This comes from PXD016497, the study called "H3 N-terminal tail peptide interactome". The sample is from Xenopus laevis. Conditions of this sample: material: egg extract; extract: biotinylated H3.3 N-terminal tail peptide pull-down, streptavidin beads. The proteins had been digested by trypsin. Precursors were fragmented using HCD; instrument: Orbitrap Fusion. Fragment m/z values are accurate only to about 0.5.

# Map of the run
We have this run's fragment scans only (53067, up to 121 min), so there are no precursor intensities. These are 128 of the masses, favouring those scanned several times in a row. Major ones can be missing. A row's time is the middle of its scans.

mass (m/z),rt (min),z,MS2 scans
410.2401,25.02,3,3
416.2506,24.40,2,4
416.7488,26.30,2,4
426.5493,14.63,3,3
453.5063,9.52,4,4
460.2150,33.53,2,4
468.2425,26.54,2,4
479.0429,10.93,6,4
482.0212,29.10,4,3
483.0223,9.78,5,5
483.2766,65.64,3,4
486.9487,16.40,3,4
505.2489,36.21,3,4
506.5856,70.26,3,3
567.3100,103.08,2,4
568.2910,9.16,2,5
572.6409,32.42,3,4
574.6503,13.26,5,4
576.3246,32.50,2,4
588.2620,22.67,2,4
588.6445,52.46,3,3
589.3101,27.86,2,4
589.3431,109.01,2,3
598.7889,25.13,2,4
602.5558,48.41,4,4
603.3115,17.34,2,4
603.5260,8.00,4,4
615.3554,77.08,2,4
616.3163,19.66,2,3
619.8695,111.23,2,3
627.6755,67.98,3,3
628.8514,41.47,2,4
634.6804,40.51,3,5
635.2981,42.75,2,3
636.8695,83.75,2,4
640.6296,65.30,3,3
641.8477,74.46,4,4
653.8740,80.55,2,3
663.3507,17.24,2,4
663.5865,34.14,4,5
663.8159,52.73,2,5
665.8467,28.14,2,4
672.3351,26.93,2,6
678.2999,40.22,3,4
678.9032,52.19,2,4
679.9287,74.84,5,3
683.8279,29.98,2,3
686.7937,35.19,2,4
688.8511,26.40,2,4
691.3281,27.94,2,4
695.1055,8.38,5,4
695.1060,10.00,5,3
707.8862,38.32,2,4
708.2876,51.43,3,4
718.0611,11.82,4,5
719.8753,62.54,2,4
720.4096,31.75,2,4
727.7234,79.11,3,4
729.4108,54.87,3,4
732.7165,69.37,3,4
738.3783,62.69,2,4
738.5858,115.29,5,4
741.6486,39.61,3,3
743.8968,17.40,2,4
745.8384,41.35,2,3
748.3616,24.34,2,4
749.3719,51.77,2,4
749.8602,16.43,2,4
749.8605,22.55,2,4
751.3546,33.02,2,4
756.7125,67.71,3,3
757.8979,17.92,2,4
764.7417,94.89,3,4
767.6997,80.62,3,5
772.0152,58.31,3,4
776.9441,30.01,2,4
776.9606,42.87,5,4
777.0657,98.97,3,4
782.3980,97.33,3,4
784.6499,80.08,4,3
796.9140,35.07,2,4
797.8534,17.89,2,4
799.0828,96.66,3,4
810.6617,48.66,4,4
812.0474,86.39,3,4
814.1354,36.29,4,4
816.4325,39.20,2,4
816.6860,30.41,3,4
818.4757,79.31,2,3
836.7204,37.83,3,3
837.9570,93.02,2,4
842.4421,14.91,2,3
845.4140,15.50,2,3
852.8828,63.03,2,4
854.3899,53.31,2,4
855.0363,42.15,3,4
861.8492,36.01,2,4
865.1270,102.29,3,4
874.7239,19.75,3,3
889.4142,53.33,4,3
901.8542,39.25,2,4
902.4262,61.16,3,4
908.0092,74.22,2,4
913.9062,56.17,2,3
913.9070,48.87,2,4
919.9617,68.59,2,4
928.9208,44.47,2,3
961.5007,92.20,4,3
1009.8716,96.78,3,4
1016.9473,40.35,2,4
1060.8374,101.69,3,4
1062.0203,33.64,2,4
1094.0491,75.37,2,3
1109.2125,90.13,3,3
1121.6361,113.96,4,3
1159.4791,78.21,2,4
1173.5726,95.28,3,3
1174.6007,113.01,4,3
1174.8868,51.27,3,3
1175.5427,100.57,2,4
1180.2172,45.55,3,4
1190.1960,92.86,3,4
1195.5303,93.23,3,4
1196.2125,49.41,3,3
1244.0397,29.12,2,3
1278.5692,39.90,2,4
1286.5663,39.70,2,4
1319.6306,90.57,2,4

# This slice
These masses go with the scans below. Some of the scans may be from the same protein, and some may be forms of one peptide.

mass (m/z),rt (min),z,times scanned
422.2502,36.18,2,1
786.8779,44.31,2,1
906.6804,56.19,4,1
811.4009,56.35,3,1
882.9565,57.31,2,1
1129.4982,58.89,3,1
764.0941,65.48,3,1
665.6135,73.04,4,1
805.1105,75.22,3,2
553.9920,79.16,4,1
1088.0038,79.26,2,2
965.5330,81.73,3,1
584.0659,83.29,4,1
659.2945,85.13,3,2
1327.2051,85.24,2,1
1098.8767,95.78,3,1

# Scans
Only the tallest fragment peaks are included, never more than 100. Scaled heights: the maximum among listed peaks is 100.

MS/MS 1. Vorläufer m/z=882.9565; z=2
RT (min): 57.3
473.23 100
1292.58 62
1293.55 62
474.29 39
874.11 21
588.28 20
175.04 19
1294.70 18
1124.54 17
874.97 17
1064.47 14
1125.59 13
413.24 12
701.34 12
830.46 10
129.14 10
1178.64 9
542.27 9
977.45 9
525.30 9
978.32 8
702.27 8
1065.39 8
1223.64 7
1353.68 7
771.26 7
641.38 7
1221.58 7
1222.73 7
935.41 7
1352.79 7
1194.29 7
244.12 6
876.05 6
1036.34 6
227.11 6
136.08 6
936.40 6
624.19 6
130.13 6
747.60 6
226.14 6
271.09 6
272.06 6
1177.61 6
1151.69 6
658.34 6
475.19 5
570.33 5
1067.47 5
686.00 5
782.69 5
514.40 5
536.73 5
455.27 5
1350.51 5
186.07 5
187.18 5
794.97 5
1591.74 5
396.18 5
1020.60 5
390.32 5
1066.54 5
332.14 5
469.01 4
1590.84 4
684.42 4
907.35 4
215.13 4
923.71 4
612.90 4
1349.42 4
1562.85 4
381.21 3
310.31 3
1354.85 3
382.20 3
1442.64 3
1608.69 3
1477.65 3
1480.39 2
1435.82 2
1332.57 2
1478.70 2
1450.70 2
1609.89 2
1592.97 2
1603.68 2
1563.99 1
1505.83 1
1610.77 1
Leading candidate: AGQREVFFELN[Deamidated]GQLR (confidence 99%)
Annotated peaks: b2+ 129.14, y1+ 175.04, y2-NH3+ 271.09, b4-NH3+ 396.18, b4+ 413.24, y4-H2O+ 455.27, y4+ 473.23, y4+ M+1 474.29, b5-NH3+ 525.30, b5+ 542.27, y5-H2O+ 570.33, y5+ 588.28, b6-NH3+ 624.19, b6+ 641.38, y6-NH3+ 684.42, y6+ 701.34, b7-NH3+ 771.26, y7+ 830.46, p-H2O++ 874.11, b8+ 935.41, y8+ 977.45, b9+ 1064.47, b9+ M+1 1065.39, y9+ 1124.54, y9+ M+1 1125.59, b10+ 1177.61, y10+ 1223.64, b11+ 1292.58, b11+ M+1 1293.55, b12-NH3+ 1332.57, y11+ 1352.79, b13+ 1477.65, b13+ M+1 1478.70, b14+ 1590.84, b14+ M+1 1591.74

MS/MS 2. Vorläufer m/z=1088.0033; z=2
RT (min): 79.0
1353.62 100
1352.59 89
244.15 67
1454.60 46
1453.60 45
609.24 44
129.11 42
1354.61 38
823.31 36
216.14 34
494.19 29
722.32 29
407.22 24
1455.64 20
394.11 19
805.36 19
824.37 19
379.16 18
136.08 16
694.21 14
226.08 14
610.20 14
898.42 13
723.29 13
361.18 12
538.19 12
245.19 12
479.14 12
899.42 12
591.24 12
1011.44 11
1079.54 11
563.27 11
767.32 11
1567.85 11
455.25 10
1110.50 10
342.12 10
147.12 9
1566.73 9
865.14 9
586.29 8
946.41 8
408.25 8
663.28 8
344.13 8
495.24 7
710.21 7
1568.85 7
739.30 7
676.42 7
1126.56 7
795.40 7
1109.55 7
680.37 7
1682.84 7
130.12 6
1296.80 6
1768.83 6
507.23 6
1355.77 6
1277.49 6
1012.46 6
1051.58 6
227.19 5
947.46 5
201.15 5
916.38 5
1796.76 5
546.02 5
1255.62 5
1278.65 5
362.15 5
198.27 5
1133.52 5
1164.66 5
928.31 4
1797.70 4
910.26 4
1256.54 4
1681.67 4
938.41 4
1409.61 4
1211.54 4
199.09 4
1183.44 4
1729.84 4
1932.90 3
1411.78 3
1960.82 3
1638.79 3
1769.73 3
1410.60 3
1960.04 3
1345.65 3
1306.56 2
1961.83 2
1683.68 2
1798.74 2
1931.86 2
Leading candidate: SKYDDITPEDIMSAAMYPK (confidence 99%)
Annotated peaks: y1-H2O+ 129.11, immonium Y 136.08, y1+ 147.12, b2+ 216.14, y2-H2O+ 226.08, y2+ 244.15, b3-H2O+ 361.18, b3+ 379.16, y3+ 407.22, y3+ M+1 408.25, b4+ 494.19, b4+ M+1 495.24, y4+ 538.19, b5-H2O+ or y5-H2O+ 591.24, y5+ or b5+ 609.24, y6-NH3+ 663.28, y6+ 680.37, a6+ 694.21, b6+ 722.32, b6+ M+1 723.29, y7+ 767.32, a7+ 795.40, b7-H2O+ 805.36, b7+ 823.31, b7+ M+1 824.37, y8+ 898.42, y9+ 1011.44, y9+ M+1 1012.46, y10-NH3+ 1109.55, y10+ 1126.56, y11+ 1255.62, y11+ M+1 1256.54, b11+ 1277.49, b11+ M+1 1278.65, y12+ 1352.59, y13+ 1453.60, y13+ M+1 1454.60, y14+ 1566.73, y14+ M+1 1567.85, y15+ 1681.67, b16+ 1768.83, b16+ M+1 1769.73, y16+ 1796.76, y16+ M+1 1797.70, b17+ 1931.86

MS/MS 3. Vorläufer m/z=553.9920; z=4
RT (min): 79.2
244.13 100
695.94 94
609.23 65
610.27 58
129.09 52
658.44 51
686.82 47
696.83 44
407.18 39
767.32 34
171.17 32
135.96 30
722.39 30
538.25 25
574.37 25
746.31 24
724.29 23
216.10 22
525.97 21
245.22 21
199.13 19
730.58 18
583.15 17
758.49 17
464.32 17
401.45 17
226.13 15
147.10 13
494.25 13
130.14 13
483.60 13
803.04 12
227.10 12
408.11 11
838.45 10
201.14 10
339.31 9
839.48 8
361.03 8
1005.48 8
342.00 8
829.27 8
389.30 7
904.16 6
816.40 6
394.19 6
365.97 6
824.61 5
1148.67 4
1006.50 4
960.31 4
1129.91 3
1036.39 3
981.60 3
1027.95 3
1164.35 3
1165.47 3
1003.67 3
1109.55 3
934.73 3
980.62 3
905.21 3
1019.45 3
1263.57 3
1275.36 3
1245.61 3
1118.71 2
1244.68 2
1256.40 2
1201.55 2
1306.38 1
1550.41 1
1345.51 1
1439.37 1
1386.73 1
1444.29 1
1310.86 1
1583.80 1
Relative to scan 2, the neutral mass is about 37.95 Da heavier. Shared peaks include that scan's b2+, b4+, b6+, y1+, y2+, y3+, y4+ and y7+. Shifted by that mass: that scan's y10+ to 1164.35.
Leading candidate: SKYDDITPEDIMSAAMYPK and a calcium ion in place of two protons (+37.947 Da), position not fixed by the fragments (confidence 90%)
Annotated peaks: y1-H2O+ 129.09, immonium Y 135.96, y1+ 147.10, b2-NH3+ 199.13, b2+ 216.10, y2-H2O+ 226.13, y2+ 244.13, y3+ 407.18, y3+ M+1 408.11, b4+ 494.25, y4+ 538.25, y10++ 583.15, y5+ or b5+ 609.23, b11++ 658.44, y12-H2O++ 686.82, y12++ 695.94, b6+ 722.39, b12++ 724.29, y13++ 746.31, b13-H2O++ 758.49, y7+ 767.32, y14++ or b14++ 803.04, b15-H2O++ 829.27, b15++ 838.45, y10+ 1164.35

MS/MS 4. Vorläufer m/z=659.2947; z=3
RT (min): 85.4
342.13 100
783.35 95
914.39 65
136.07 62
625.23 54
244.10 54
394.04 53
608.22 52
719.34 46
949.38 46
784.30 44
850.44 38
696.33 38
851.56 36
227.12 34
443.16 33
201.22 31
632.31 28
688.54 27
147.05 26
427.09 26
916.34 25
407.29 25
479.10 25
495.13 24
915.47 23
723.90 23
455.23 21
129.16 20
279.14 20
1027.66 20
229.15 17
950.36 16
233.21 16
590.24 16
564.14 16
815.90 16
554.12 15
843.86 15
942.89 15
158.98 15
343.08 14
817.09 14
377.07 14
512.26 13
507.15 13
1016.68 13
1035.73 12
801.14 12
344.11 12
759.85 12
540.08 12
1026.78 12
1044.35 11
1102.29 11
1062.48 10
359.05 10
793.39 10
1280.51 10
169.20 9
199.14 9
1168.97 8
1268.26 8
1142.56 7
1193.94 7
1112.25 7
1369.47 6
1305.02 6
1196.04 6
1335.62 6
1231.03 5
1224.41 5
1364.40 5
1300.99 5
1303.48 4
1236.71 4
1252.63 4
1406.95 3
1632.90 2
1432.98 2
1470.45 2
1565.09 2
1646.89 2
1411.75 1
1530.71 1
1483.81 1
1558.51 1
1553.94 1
Compared with scan 2, the neutral mass is about 199.13 Da lighter. The peaks in common include that scan's y1+, y2+ and y3+.
Leading candidate: YDDITPEDIMSAAM[Oxidation]YPK (confidence 99%)
Annotated peaks: y1-H2O+ 129.16, immonium Y 136.07, y1+ 147.05, y2-NH3+ 227.12, y2+ 244.10, b2+ 279.14, b3+ 394.04, y3+ 407.29, b4+ 507.15, y4+ 554.12, b5-H2O+ 590.24, b5+ 608.22, y5+ 625.23, y6+ 696.33, y7+ 783.35, y7+ M+1 784.30, y8+ 914.39, b8+ 949.38, b8+ M+1 950.36, b9+ 1062.48, y10+ 1142.56, b11+ 1280.51

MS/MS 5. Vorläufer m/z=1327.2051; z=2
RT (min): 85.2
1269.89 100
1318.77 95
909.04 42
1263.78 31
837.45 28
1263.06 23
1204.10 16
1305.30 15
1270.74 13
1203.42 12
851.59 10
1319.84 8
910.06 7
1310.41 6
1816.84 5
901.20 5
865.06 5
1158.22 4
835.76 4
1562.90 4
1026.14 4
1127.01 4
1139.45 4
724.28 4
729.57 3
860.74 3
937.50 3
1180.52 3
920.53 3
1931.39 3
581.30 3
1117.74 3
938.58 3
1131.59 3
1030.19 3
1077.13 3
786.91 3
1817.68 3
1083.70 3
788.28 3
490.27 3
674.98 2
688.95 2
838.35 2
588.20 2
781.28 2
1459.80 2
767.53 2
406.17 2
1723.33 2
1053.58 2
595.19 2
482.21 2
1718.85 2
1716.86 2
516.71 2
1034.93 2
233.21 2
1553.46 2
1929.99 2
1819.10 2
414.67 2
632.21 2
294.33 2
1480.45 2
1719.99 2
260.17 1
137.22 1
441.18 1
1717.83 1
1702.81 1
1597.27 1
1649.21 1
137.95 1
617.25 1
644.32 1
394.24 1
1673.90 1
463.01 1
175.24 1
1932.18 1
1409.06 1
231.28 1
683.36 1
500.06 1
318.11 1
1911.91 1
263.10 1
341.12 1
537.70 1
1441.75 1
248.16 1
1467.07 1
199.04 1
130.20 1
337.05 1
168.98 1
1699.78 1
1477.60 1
Leading candidate: DLPRIEGRPGATLPPMDFSILETK (confidence 99%)
Annotated peaks: y4+ 490.27, b13++ 688.95, b6+ 724.28, b7+ 781.28, y7+ 837.45, y7+ M+1 838.35, b16++ 851.59, b17++ 909.04, b8-NH3+ 920.53, b8+ 937.50, b19++ 1026.14, y19++ 1030.19, y9+ 1083.70, y10+ 1180.52, b22++ 1203.42, b12+ 1263.78, y23++ 1269.89, y14+ 1562.90, b17+ 1816.84, b17+ M+1 1817.68

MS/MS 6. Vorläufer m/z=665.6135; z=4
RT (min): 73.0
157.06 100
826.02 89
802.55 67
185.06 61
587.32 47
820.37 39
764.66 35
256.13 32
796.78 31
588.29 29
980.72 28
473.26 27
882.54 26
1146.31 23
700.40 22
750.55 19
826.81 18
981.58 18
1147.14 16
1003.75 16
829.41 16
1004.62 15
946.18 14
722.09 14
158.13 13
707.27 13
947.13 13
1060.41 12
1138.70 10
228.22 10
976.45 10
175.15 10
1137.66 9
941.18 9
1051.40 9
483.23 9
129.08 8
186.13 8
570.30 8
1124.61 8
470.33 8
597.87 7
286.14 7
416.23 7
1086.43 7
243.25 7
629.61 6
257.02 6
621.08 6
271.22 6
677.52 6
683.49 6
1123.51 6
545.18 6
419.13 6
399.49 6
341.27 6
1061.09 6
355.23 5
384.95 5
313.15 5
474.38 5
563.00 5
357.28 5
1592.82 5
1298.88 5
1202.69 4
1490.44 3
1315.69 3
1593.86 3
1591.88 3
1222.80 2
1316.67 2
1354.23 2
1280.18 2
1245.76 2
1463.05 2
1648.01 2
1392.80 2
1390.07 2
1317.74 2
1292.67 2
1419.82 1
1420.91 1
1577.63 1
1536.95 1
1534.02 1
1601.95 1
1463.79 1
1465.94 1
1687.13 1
Leading candidate: ALALGDLNKAGQREVFFELNGQLR (confidence 99%)
Annotated peaks: y1-H2O+ or a2+ 157.06, y1+ 175.15, b2+ 185.06, a3+ 228.22, b3+ 256.13, a4+ 341.27, y3+ 416.23, y4+ 473.26, y4+ M+1 474.38, y5-NH3+ 570.30, y5+ 587.32, y6+ 700.40, y18+++ 707.27, y20+++ 764.66, y21+++ 802.55, y22+++ 826.02, y7+ 829.41, y15++ 882.54, y8+ 976.45, b18++ 980.72, y17++ 1003.75, y18++ 1060.41, y9+ 1123.51, y20++ 1146.31, y21++ 1202.69

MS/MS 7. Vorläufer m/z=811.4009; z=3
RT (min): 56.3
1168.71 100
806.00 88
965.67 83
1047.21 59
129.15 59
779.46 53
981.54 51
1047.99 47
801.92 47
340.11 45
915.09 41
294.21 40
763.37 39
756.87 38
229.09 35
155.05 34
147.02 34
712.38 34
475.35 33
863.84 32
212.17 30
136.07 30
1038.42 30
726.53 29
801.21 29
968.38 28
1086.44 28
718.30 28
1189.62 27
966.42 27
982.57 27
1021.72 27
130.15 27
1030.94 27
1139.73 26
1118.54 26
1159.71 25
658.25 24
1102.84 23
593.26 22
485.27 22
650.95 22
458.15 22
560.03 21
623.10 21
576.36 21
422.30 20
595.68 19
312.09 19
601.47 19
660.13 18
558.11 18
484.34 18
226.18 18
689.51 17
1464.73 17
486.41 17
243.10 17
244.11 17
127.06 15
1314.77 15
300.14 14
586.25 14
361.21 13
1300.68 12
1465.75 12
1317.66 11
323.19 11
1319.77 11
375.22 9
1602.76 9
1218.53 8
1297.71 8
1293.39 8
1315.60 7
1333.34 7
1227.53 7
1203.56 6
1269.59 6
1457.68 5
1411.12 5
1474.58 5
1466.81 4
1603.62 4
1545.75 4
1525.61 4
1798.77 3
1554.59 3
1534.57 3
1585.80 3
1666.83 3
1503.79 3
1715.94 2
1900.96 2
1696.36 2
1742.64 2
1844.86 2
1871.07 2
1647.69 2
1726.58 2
Leading candidate: PGGQYTNLHFQAHSMGLGNKFK (confidence 99%)
Annotated peaks: a2+ 127.06, y1-H2O+ 129.15, immonium Y 136.07, y1+ 147.02, b2+ 155.05, b3+ 212.17, y2+ 294.21, b4-NH3+ 323.19, b4+ 340.11, y3+ 422.30, b10++ 558.11, y10++ 560.03, b6-H2O+ or y11-H2O++ 586.25, y5+ 593.26, y11++ 595.68, b12++ 658.25, b7+ 718.30, b13++ 726.53, y7+ 763.37, y21+++ 779.46, y14++ 801.21, b16++ 863.84, y16++ 915.09, y17++ 965.67, b9+ 968.38, y9+ 981.54, y9+ M+1 982.57, y18++ 1047.21, y10+ 1118.54, y20++ 1139.73, y11+ 1189.62, y12+ 1317.66, y13+ 1464.73, y13+ M+1 1465.75

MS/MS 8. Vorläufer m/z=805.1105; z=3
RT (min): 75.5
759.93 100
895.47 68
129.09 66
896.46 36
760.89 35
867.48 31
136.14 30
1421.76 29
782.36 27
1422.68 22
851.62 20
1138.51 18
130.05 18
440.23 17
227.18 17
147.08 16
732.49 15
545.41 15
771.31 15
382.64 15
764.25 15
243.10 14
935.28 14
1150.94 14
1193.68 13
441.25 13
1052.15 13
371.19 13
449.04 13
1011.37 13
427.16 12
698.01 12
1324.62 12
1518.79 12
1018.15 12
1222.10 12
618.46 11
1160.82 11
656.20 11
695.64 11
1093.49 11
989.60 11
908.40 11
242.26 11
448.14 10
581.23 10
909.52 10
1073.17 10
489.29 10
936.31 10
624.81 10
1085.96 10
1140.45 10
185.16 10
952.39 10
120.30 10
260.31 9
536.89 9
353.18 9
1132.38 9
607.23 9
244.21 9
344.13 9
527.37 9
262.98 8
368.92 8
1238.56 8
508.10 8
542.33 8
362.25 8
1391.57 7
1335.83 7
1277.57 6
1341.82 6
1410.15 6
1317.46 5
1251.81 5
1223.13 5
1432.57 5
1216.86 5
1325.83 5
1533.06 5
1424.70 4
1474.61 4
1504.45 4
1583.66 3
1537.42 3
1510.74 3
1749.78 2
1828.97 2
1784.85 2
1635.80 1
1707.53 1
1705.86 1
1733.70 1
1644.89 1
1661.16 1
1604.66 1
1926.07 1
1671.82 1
Leading candidate: IEGRPGATLPPMDFSILETKLK (confidence 99%)
Annotated peaks: y1-H2O+ 129.09, y1+ 147.08, b2+ 243.10, y2+ 260.31, y3-NH3+ 371.19, b9++ 448.14, y4+ 489.29, b11++ 545.41, y5+ 618.46, y13++ 759.93, b8+ 782.36, y15++ 867.48, b9+ 895.47, b9+ M+1 896.46, y20++ 1085.96, y21++ 1150.94, y10+ 1193.68, y11+ 1324.62, b13+ 1335.83, y12+ 1421.76, y12+ M+1 1422.68, y13+ 1518.79

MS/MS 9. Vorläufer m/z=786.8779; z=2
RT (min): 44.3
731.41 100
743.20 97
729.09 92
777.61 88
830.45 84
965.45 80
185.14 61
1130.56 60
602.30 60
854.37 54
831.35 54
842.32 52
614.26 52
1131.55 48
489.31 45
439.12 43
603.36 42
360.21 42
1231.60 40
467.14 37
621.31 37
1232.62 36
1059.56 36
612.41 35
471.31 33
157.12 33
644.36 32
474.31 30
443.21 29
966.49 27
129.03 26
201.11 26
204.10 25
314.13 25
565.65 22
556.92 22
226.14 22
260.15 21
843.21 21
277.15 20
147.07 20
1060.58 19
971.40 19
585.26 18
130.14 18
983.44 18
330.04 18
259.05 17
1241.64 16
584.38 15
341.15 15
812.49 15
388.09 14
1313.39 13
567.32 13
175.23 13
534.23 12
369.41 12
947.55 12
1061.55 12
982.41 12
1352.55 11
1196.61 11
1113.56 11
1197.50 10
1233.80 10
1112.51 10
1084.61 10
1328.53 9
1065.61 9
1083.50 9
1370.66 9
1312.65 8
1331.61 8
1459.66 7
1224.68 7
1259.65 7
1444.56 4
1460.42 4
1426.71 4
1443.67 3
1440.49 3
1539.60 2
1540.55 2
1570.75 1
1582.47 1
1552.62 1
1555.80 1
Leading candidate: IAEEFEVELERGK and an aluminium ion in place of three protons (+23.958 Da), position not fixed by the fragments (confidence 90%)
Annotated peaks: y1-H2O+ 129.03, y1+ 147.07, a2+ 157.12, b2+ 185.14, y2+ 204.10, b3+ 314.13, y3+ 360.21, b4+ 443.21, y4+ 489.31, y9-H2O++ 556.92, y5-H2O+ 584.38, y5-NH3+ 585.26, y5+ 602.30, y6+ 731.41, b6+ 743.20, p-H2O++ 777.61, y7-H2O+ 812.49, y7+ 830.45, y7+ M+1 831.35, b7+ 842.32, b7+ M+1 843.21, b8+ 971.40, y8+ 983.44, y9-H2O+ 1112.51, y9-NH3+ 1113.56, y9+ 1130.56, y9+ M+1 1131.55, y10-H2O+ 1241.64, y10+ 1259.65, b11-NH3+ 1352.55, y11-H2O+ 1370.66, b12+ 1426.71, y12+ 1459.66

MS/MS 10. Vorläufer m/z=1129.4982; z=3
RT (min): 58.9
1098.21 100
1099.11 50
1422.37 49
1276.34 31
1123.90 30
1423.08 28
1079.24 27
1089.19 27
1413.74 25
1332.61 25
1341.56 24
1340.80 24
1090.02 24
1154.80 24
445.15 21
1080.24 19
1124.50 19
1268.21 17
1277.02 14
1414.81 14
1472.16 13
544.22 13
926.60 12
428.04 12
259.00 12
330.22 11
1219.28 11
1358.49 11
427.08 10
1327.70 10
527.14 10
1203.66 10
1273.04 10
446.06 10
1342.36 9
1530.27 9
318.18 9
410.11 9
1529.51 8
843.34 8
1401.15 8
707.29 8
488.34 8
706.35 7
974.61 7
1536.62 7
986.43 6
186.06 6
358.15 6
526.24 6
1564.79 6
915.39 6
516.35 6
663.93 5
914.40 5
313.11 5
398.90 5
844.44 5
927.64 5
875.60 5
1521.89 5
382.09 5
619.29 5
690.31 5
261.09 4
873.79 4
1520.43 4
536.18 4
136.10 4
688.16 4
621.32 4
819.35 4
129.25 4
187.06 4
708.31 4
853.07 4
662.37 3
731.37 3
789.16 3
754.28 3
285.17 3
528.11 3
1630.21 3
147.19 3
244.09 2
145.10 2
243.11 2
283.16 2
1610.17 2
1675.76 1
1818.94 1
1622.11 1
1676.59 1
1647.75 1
Leading candidate: unidentified

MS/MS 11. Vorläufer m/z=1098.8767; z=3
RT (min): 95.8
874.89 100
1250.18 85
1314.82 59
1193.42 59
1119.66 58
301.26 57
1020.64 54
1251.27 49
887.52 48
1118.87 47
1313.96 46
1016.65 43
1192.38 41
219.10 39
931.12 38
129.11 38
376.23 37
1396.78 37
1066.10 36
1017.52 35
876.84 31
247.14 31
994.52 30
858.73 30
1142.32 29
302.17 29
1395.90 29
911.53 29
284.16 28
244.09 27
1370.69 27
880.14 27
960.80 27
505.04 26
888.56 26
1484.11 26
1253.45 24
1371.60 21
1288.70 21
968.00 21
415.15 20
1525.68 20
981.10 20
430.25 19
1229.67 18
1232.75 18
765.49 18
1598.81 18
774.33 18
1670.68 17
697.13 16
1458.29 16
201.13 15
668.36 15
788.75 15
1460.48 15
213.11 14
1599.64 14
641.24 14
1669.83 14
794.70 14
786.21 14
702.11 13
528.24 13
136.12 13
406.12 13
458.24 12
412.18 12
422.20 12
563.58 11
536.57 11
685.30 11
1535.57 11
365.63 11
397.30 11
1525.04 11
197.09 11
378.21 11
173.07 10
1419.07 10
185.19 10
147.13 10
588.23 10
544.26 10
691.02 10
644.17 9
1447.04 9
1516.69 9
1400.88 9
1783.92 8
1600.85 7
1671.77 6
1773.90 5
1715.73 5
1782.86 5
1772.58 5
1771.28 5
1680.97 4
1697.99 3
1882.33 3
Leading candidate: VFEEYKDFSTQFGPVECLN[Deamidated]TRLFLEGPK (confidence 60%)
Annotated peaks: y1-H2O+ 129.11, immonium Y 136.12, y1+ 147.13, a2+ 219.10, y2+ 244.09, b2+ 247.14, y3-NH3+ 284.16, y3+ 301.26, b3+ 376.23, y4-H2O+ 412.18, y4+ 430.25, y17+++ 641.24, b5+ 668.36, y23+++ 876.84, y16++ 887.52, b7+ 911.53, y24+++ 931.12, y27+++ 1066.10, y20++ 1118.87, y21++ 1192.38, y22++ 1250.18, y11+ 1288.70, y23++ 1313.96, y24++ 1395.90, y25++ 1460.48, y26++ 1525.04, y16+ 1773.90

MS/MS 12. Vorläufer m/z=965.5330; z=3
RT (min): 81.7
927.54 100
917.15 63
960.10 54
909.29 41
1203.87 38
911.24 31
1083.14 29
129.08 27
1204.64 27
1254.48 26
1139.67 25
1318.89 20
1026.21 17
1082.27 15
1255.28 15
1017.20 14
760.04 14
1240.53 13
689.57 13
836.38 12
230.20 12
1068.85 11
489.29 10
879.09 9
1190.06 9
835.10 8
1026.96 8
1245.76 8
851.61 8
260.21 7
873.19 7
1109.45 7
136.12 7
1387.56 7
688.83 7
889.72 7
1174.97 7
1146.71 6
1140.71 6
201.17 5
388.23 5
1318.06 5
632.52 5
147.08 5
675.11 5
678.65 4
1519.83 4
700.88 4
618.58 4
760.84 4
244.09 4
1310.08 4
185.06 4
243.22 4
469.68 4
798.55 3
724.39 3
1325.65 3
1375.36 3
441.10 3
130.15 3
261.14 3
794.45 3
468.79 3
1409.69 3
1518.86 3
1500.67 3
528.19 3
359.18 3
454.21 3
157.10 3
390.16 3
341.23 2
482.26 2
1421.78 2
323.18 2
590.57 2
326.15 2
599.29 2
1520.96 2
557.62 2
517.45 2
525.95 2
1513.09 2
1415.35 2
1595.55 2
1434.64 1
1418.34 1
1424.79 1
Against scan 5, this peptide measures about 241.18 Da heavier. The peaks in common include scan 5's b6+, b13++, b17++, b19++ and b22++. Moved by the same mass: that scan's y10+ to 1421.78 (y12+ here).
Leading candidate: DLPRIEGRPGATLPPMDFSILETKLK (confidence 99%)
Annotated peaks: y1-H2O+ 129.08, y1+ 147.08, a2+ 201.17, y2-NH3+ 243.22, y2+ 260.21, b3+ 326.15, y3+ 388.23, b4+ 482.26, y4+ 489.29, y5+ 618.58, b12++ 632.52, b13++ 688.83, b6+ 724.39, y13++ or b21+++ 760.04, b24+++ 879.09, b17++ 909.29, b25+++ 917.15, y25+++ 927.54, b19-H2O++ 1017.20, b19++ 1026.21, b20++ 1082.27, b22++ 1203.87, b23++ 1254.48, y12+ 1421.78, y13+ 1518.86

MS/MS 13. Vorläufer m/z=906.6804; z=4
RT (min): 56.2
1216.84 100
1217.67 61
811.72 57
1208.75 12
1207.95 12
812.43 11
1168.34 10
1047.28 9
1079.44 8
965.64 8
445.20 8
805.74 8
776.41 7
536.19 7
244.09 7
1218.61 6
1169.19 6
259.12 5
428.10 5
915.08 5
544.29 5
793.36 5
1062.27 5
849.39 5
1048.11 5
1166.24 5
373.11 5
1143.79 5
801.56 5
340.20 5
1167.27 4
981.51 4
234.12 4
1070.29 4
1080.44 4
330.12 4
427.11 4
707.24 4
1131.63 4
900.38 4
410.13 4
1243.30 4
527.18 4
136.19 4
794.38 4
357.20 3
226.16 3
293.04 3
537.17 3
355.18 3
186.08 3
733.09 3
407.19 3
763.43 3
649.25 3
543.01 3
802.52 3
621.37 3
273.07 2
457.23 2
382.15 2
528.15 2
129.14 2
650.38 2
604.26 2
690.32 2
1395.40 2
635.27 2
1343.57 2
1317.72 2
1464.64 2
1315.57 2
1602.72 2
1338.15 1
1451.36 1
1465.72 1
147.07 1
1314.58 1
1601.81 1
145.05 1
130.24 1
Compared with scan 7, the neutral mass is about 1191.51 Da heavier. Shared peaks include scan 7's y7+, y9+, y12+, y14++, y16++, y17++ and y18++.
Leading candidate: SGNADVYENEIPGGQYTNLHFQAHSMGLGNKFK (confidence 99%)
Annotated peaks: y1-H2O+ 129.14, immonium Y 136.19, b2+ 145.05, b3+ 259.12, b4+ 330.12, b5-H2O+ 427.11, b5-NH3+ 428.10, b5+ 445.20, b6-NH3+ 527.18, y4+ 536.19, y4+ M+1 537.17, b6+ 544.29, b7+ 707.24, y7+ 763.43, y14++ 801.56, y22+++ 811.72, y16++ 915.08, y17++ 965.64, y9+ 981.51, y18++ 1047.28, b10+ 1079.44, y21++ 1168.34, y22-H2O++ or y22-NH3++ 1207.95, y22++ 1216.84, y12+ 1317.72, y14+ 1601.81

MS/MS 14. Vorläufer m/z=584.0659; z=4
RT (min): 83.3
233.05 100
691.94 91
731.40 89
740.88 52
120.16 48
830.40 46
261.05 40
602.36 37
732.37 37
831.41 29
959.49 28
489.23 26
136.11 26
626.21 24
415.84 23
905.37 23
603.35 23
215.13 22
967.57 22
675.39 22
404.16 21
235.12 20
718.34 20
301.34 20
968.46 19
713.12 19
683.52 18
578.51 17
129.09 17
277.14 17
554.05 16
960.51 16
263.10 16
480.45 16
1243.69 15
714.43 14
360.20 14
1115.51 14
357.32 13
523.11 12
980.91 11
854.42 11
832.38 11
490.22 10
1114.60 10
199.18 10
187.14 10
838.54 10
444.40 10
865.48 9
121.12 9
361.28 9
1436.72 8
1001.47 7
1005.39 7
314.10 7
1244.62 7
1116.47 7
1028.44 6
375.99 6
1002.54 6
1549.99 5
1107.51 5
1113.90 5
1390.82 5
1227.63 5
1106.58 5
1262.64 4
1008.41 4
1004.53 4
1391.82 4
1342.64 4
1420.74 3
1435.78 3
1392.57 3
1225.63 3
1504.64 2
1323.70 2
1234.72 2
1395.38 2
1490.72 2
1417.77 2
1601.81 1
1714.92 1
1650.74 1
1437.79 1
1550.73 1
Against scan 9, this peptide measures about 760.49 Da heavier. Shared peaks include that scan's y3+, y4+, y5+, y6+ and y7+.
Leading candidate: LFLEGPKIAEEFEVELERGK (confidence 99%)
Annotated peaks: immonium F 120.16, y1-H2O+ 129.09, y2-NH3+ 187.14, a2+ 233.05, b2+ 261.05, y3+ 360.20, y7++ 415.84, y8++ 480.45, y4+ 489.23, y4+ M+1 490.22, y5+ 602.36, y18+++ 691.94, y6-NH3+ 714.43, y12++ 718.34, y6+ 731.40, y6+ M+1 732.37, y19+++ 740.88, y7+ 830.40, y7+ M+1 831.41, y8+ 959.49, y8+ M+1 960.51, y17++ 980.91, y9+ 1106.58, b11+ 1227.63, y12+ 1435.78

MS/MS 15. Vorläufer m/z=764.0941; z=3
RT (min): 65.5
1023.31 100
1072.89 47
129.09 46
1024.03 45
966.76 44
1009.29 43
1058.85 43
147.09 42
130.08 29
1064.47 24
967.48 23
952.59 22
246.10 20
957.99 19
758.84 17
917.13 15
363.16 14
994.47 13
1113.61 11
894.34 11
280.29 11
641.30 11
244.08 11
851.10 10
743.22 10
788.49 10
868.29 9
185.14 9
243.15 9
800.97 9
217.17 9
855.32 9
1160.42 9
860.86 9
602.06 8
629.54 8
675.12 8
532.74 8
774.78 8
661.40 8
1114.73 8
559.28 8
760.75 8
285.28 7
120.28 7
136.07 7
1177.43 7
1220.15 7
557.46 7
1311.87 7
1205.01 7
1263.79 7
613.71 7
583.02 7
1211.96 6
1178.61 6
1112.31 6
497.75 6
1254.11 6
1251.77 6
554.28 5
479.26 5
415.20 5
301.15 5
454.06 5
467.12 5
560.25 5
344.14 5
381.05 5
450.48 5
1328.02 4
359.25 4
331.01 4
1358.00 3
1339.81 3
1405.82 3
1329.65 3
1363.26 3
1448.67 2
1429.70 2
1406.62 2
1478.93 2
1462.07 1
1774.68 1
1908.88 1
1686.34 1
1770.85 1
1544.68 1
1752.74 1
Compared with scan 1, this peptide measures about 525.36 Da heavier. Recurring here: scan 1's b6+, b9+ and b10+. Shifted by that mass: scan 1's y5+ to 1113.61 (y10+ here).
Leading candidate: AGQREVFFELNGQLRSVLVK (confidence 98%)
Annotated peaks: b2+ or y1-H2O+ 129.09, y1+ 147.09, y2+ 246.10, y3+ 359.25, b9++ 532.74, y10++ 557.46, y11++ 613.71, b6+ 641.30, y13-H2O++ or y13-NH3++ 743.22, b7+ 788.49, b16++ 917.13, b17-NH3++ or b17-H2O++ 957.99, b17++ 966.76, b18++ 1023.31, b9+ 1064.47, b19++ 1072.89, y10+ 1113.61, y10+ M+1 1114.73, b10+ 1177.43, b10+ M+1 1178.61

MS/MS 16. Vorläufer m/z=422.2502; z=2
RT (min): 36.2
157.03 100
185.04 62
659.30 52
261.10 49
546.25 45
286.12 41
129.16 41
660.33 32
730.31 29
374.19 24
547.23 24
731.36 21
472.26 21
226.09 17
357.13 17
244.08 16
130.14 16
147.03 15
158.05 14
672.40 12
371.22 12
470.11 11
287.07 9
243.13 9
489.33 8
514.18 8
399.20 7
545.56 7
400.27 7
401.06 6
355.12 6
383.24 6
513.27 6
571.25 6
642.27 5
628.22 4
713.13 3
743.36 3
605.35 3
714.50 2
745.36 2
Leading candidate: LALGDLNK (confidence 99%)
Annotated peaks: y1+ 147.03, a2+ 157.03, b2+ 185.04, y2-H2O+ 243.13, y2-NH3+ 244.08, y2+ 261.10, b4+ 355.12, y3-NH3+ 357.13, y3+ 374.19, b5+ 470.11, y4-NH3+ 472.26, y4+ 489.33, y5+ 546.25, y6-NH3+ 642.27, y6+ 659.30, y7+ 730.31

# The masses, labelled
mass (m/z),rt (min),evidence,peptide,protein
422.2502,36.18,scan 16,LALGDLNK,Pyruvate carboxylase (A0A1L8GCZ4)
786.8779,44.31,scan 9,"IAEEFEVELERGK plus an aluminium ion in place of three protons (+23.958 Da), site not determined",Pyruvate carboxylase (A0A1L8GCZ4)
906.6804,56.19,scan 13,SGNADVYENEIPGGQYTNLHFQAHSMGLGNKFK,Pyruvate carboxylase (A0A1L8GCZ4)
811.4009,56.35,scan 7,PGGQYTNLHFQAHSMGLGNKFK,Pyruvate carboxylase (A0A1L8GCZ4)
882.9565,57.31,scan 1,AGQREVFFELN[Deamidated]GQLR,Pyruvate carboxylase (A0A1L8GCZ4)
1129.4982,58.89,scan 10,unassigned,-
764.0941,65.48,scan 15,AGQREVFFELNGQLRSVLVK,Pyruvate carboxylase (A0A1L8GCZ4)
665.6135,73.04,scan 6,ALALGDLNKAGQREVFFELNGQLR,Pyruvate carboxylase (A0A1L8GCZ4)
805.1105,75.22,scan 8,IEGRPGATLPPMDFSILETKLK,Pyruvate carboxylase (A0A1L8GCZ4)
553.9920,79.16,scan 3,"SKYDDITPEDIMSAAMYPK and a calcium ion in place of two protons (+37.947 Da), position not fixed by the fragments",Pyruvate carboxylase (A0A1L8GCZ4)
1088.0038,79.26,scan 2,SKYDDITPEDIMSAAMYPK,Pyruvate carboxylase (A0A1L8GCZ4)
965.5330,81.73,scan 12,DLPRIEGRPGATLPPMDFSILETKLK,Pyruvate carboxylase (A0A1L8GCZ4)
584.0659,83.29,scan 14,LFLEGPKIAEEFEVELERGK,Pyruvate carboxylase (A0A1L8GCZ4)
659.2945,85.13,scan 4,YDDITPEDIMSAAM[Oxidation]YPK,Pyruvate carboxylase (A0A1L8GCZ4)
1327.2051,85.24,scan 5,DLPRIEGRPGATLPPMDFSILETK,Pyruvate carboxylase (A0A1L8GCZ4)
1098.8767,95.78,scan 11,VFEEYKDFSTQFGPVECLN[Deamidated]TRLFLEGPK (uncertain),"Pyruvate carboxylase (A0A1L8GCZ4), if the peptide is right"

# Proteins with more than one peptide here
- Scans 1, 2, 3, 4, 5, 6, 7, 8, 9, 12, 13, 14, 15 and 16: 13 peptides of Pyruvate carboxylase (LOC108715122, A0A1L8GCZ4). These scans cover residues 856-888, 970-1014, 1036-1055 and 1061-1089 of its 1177 residues. Scan 11 may belong here too.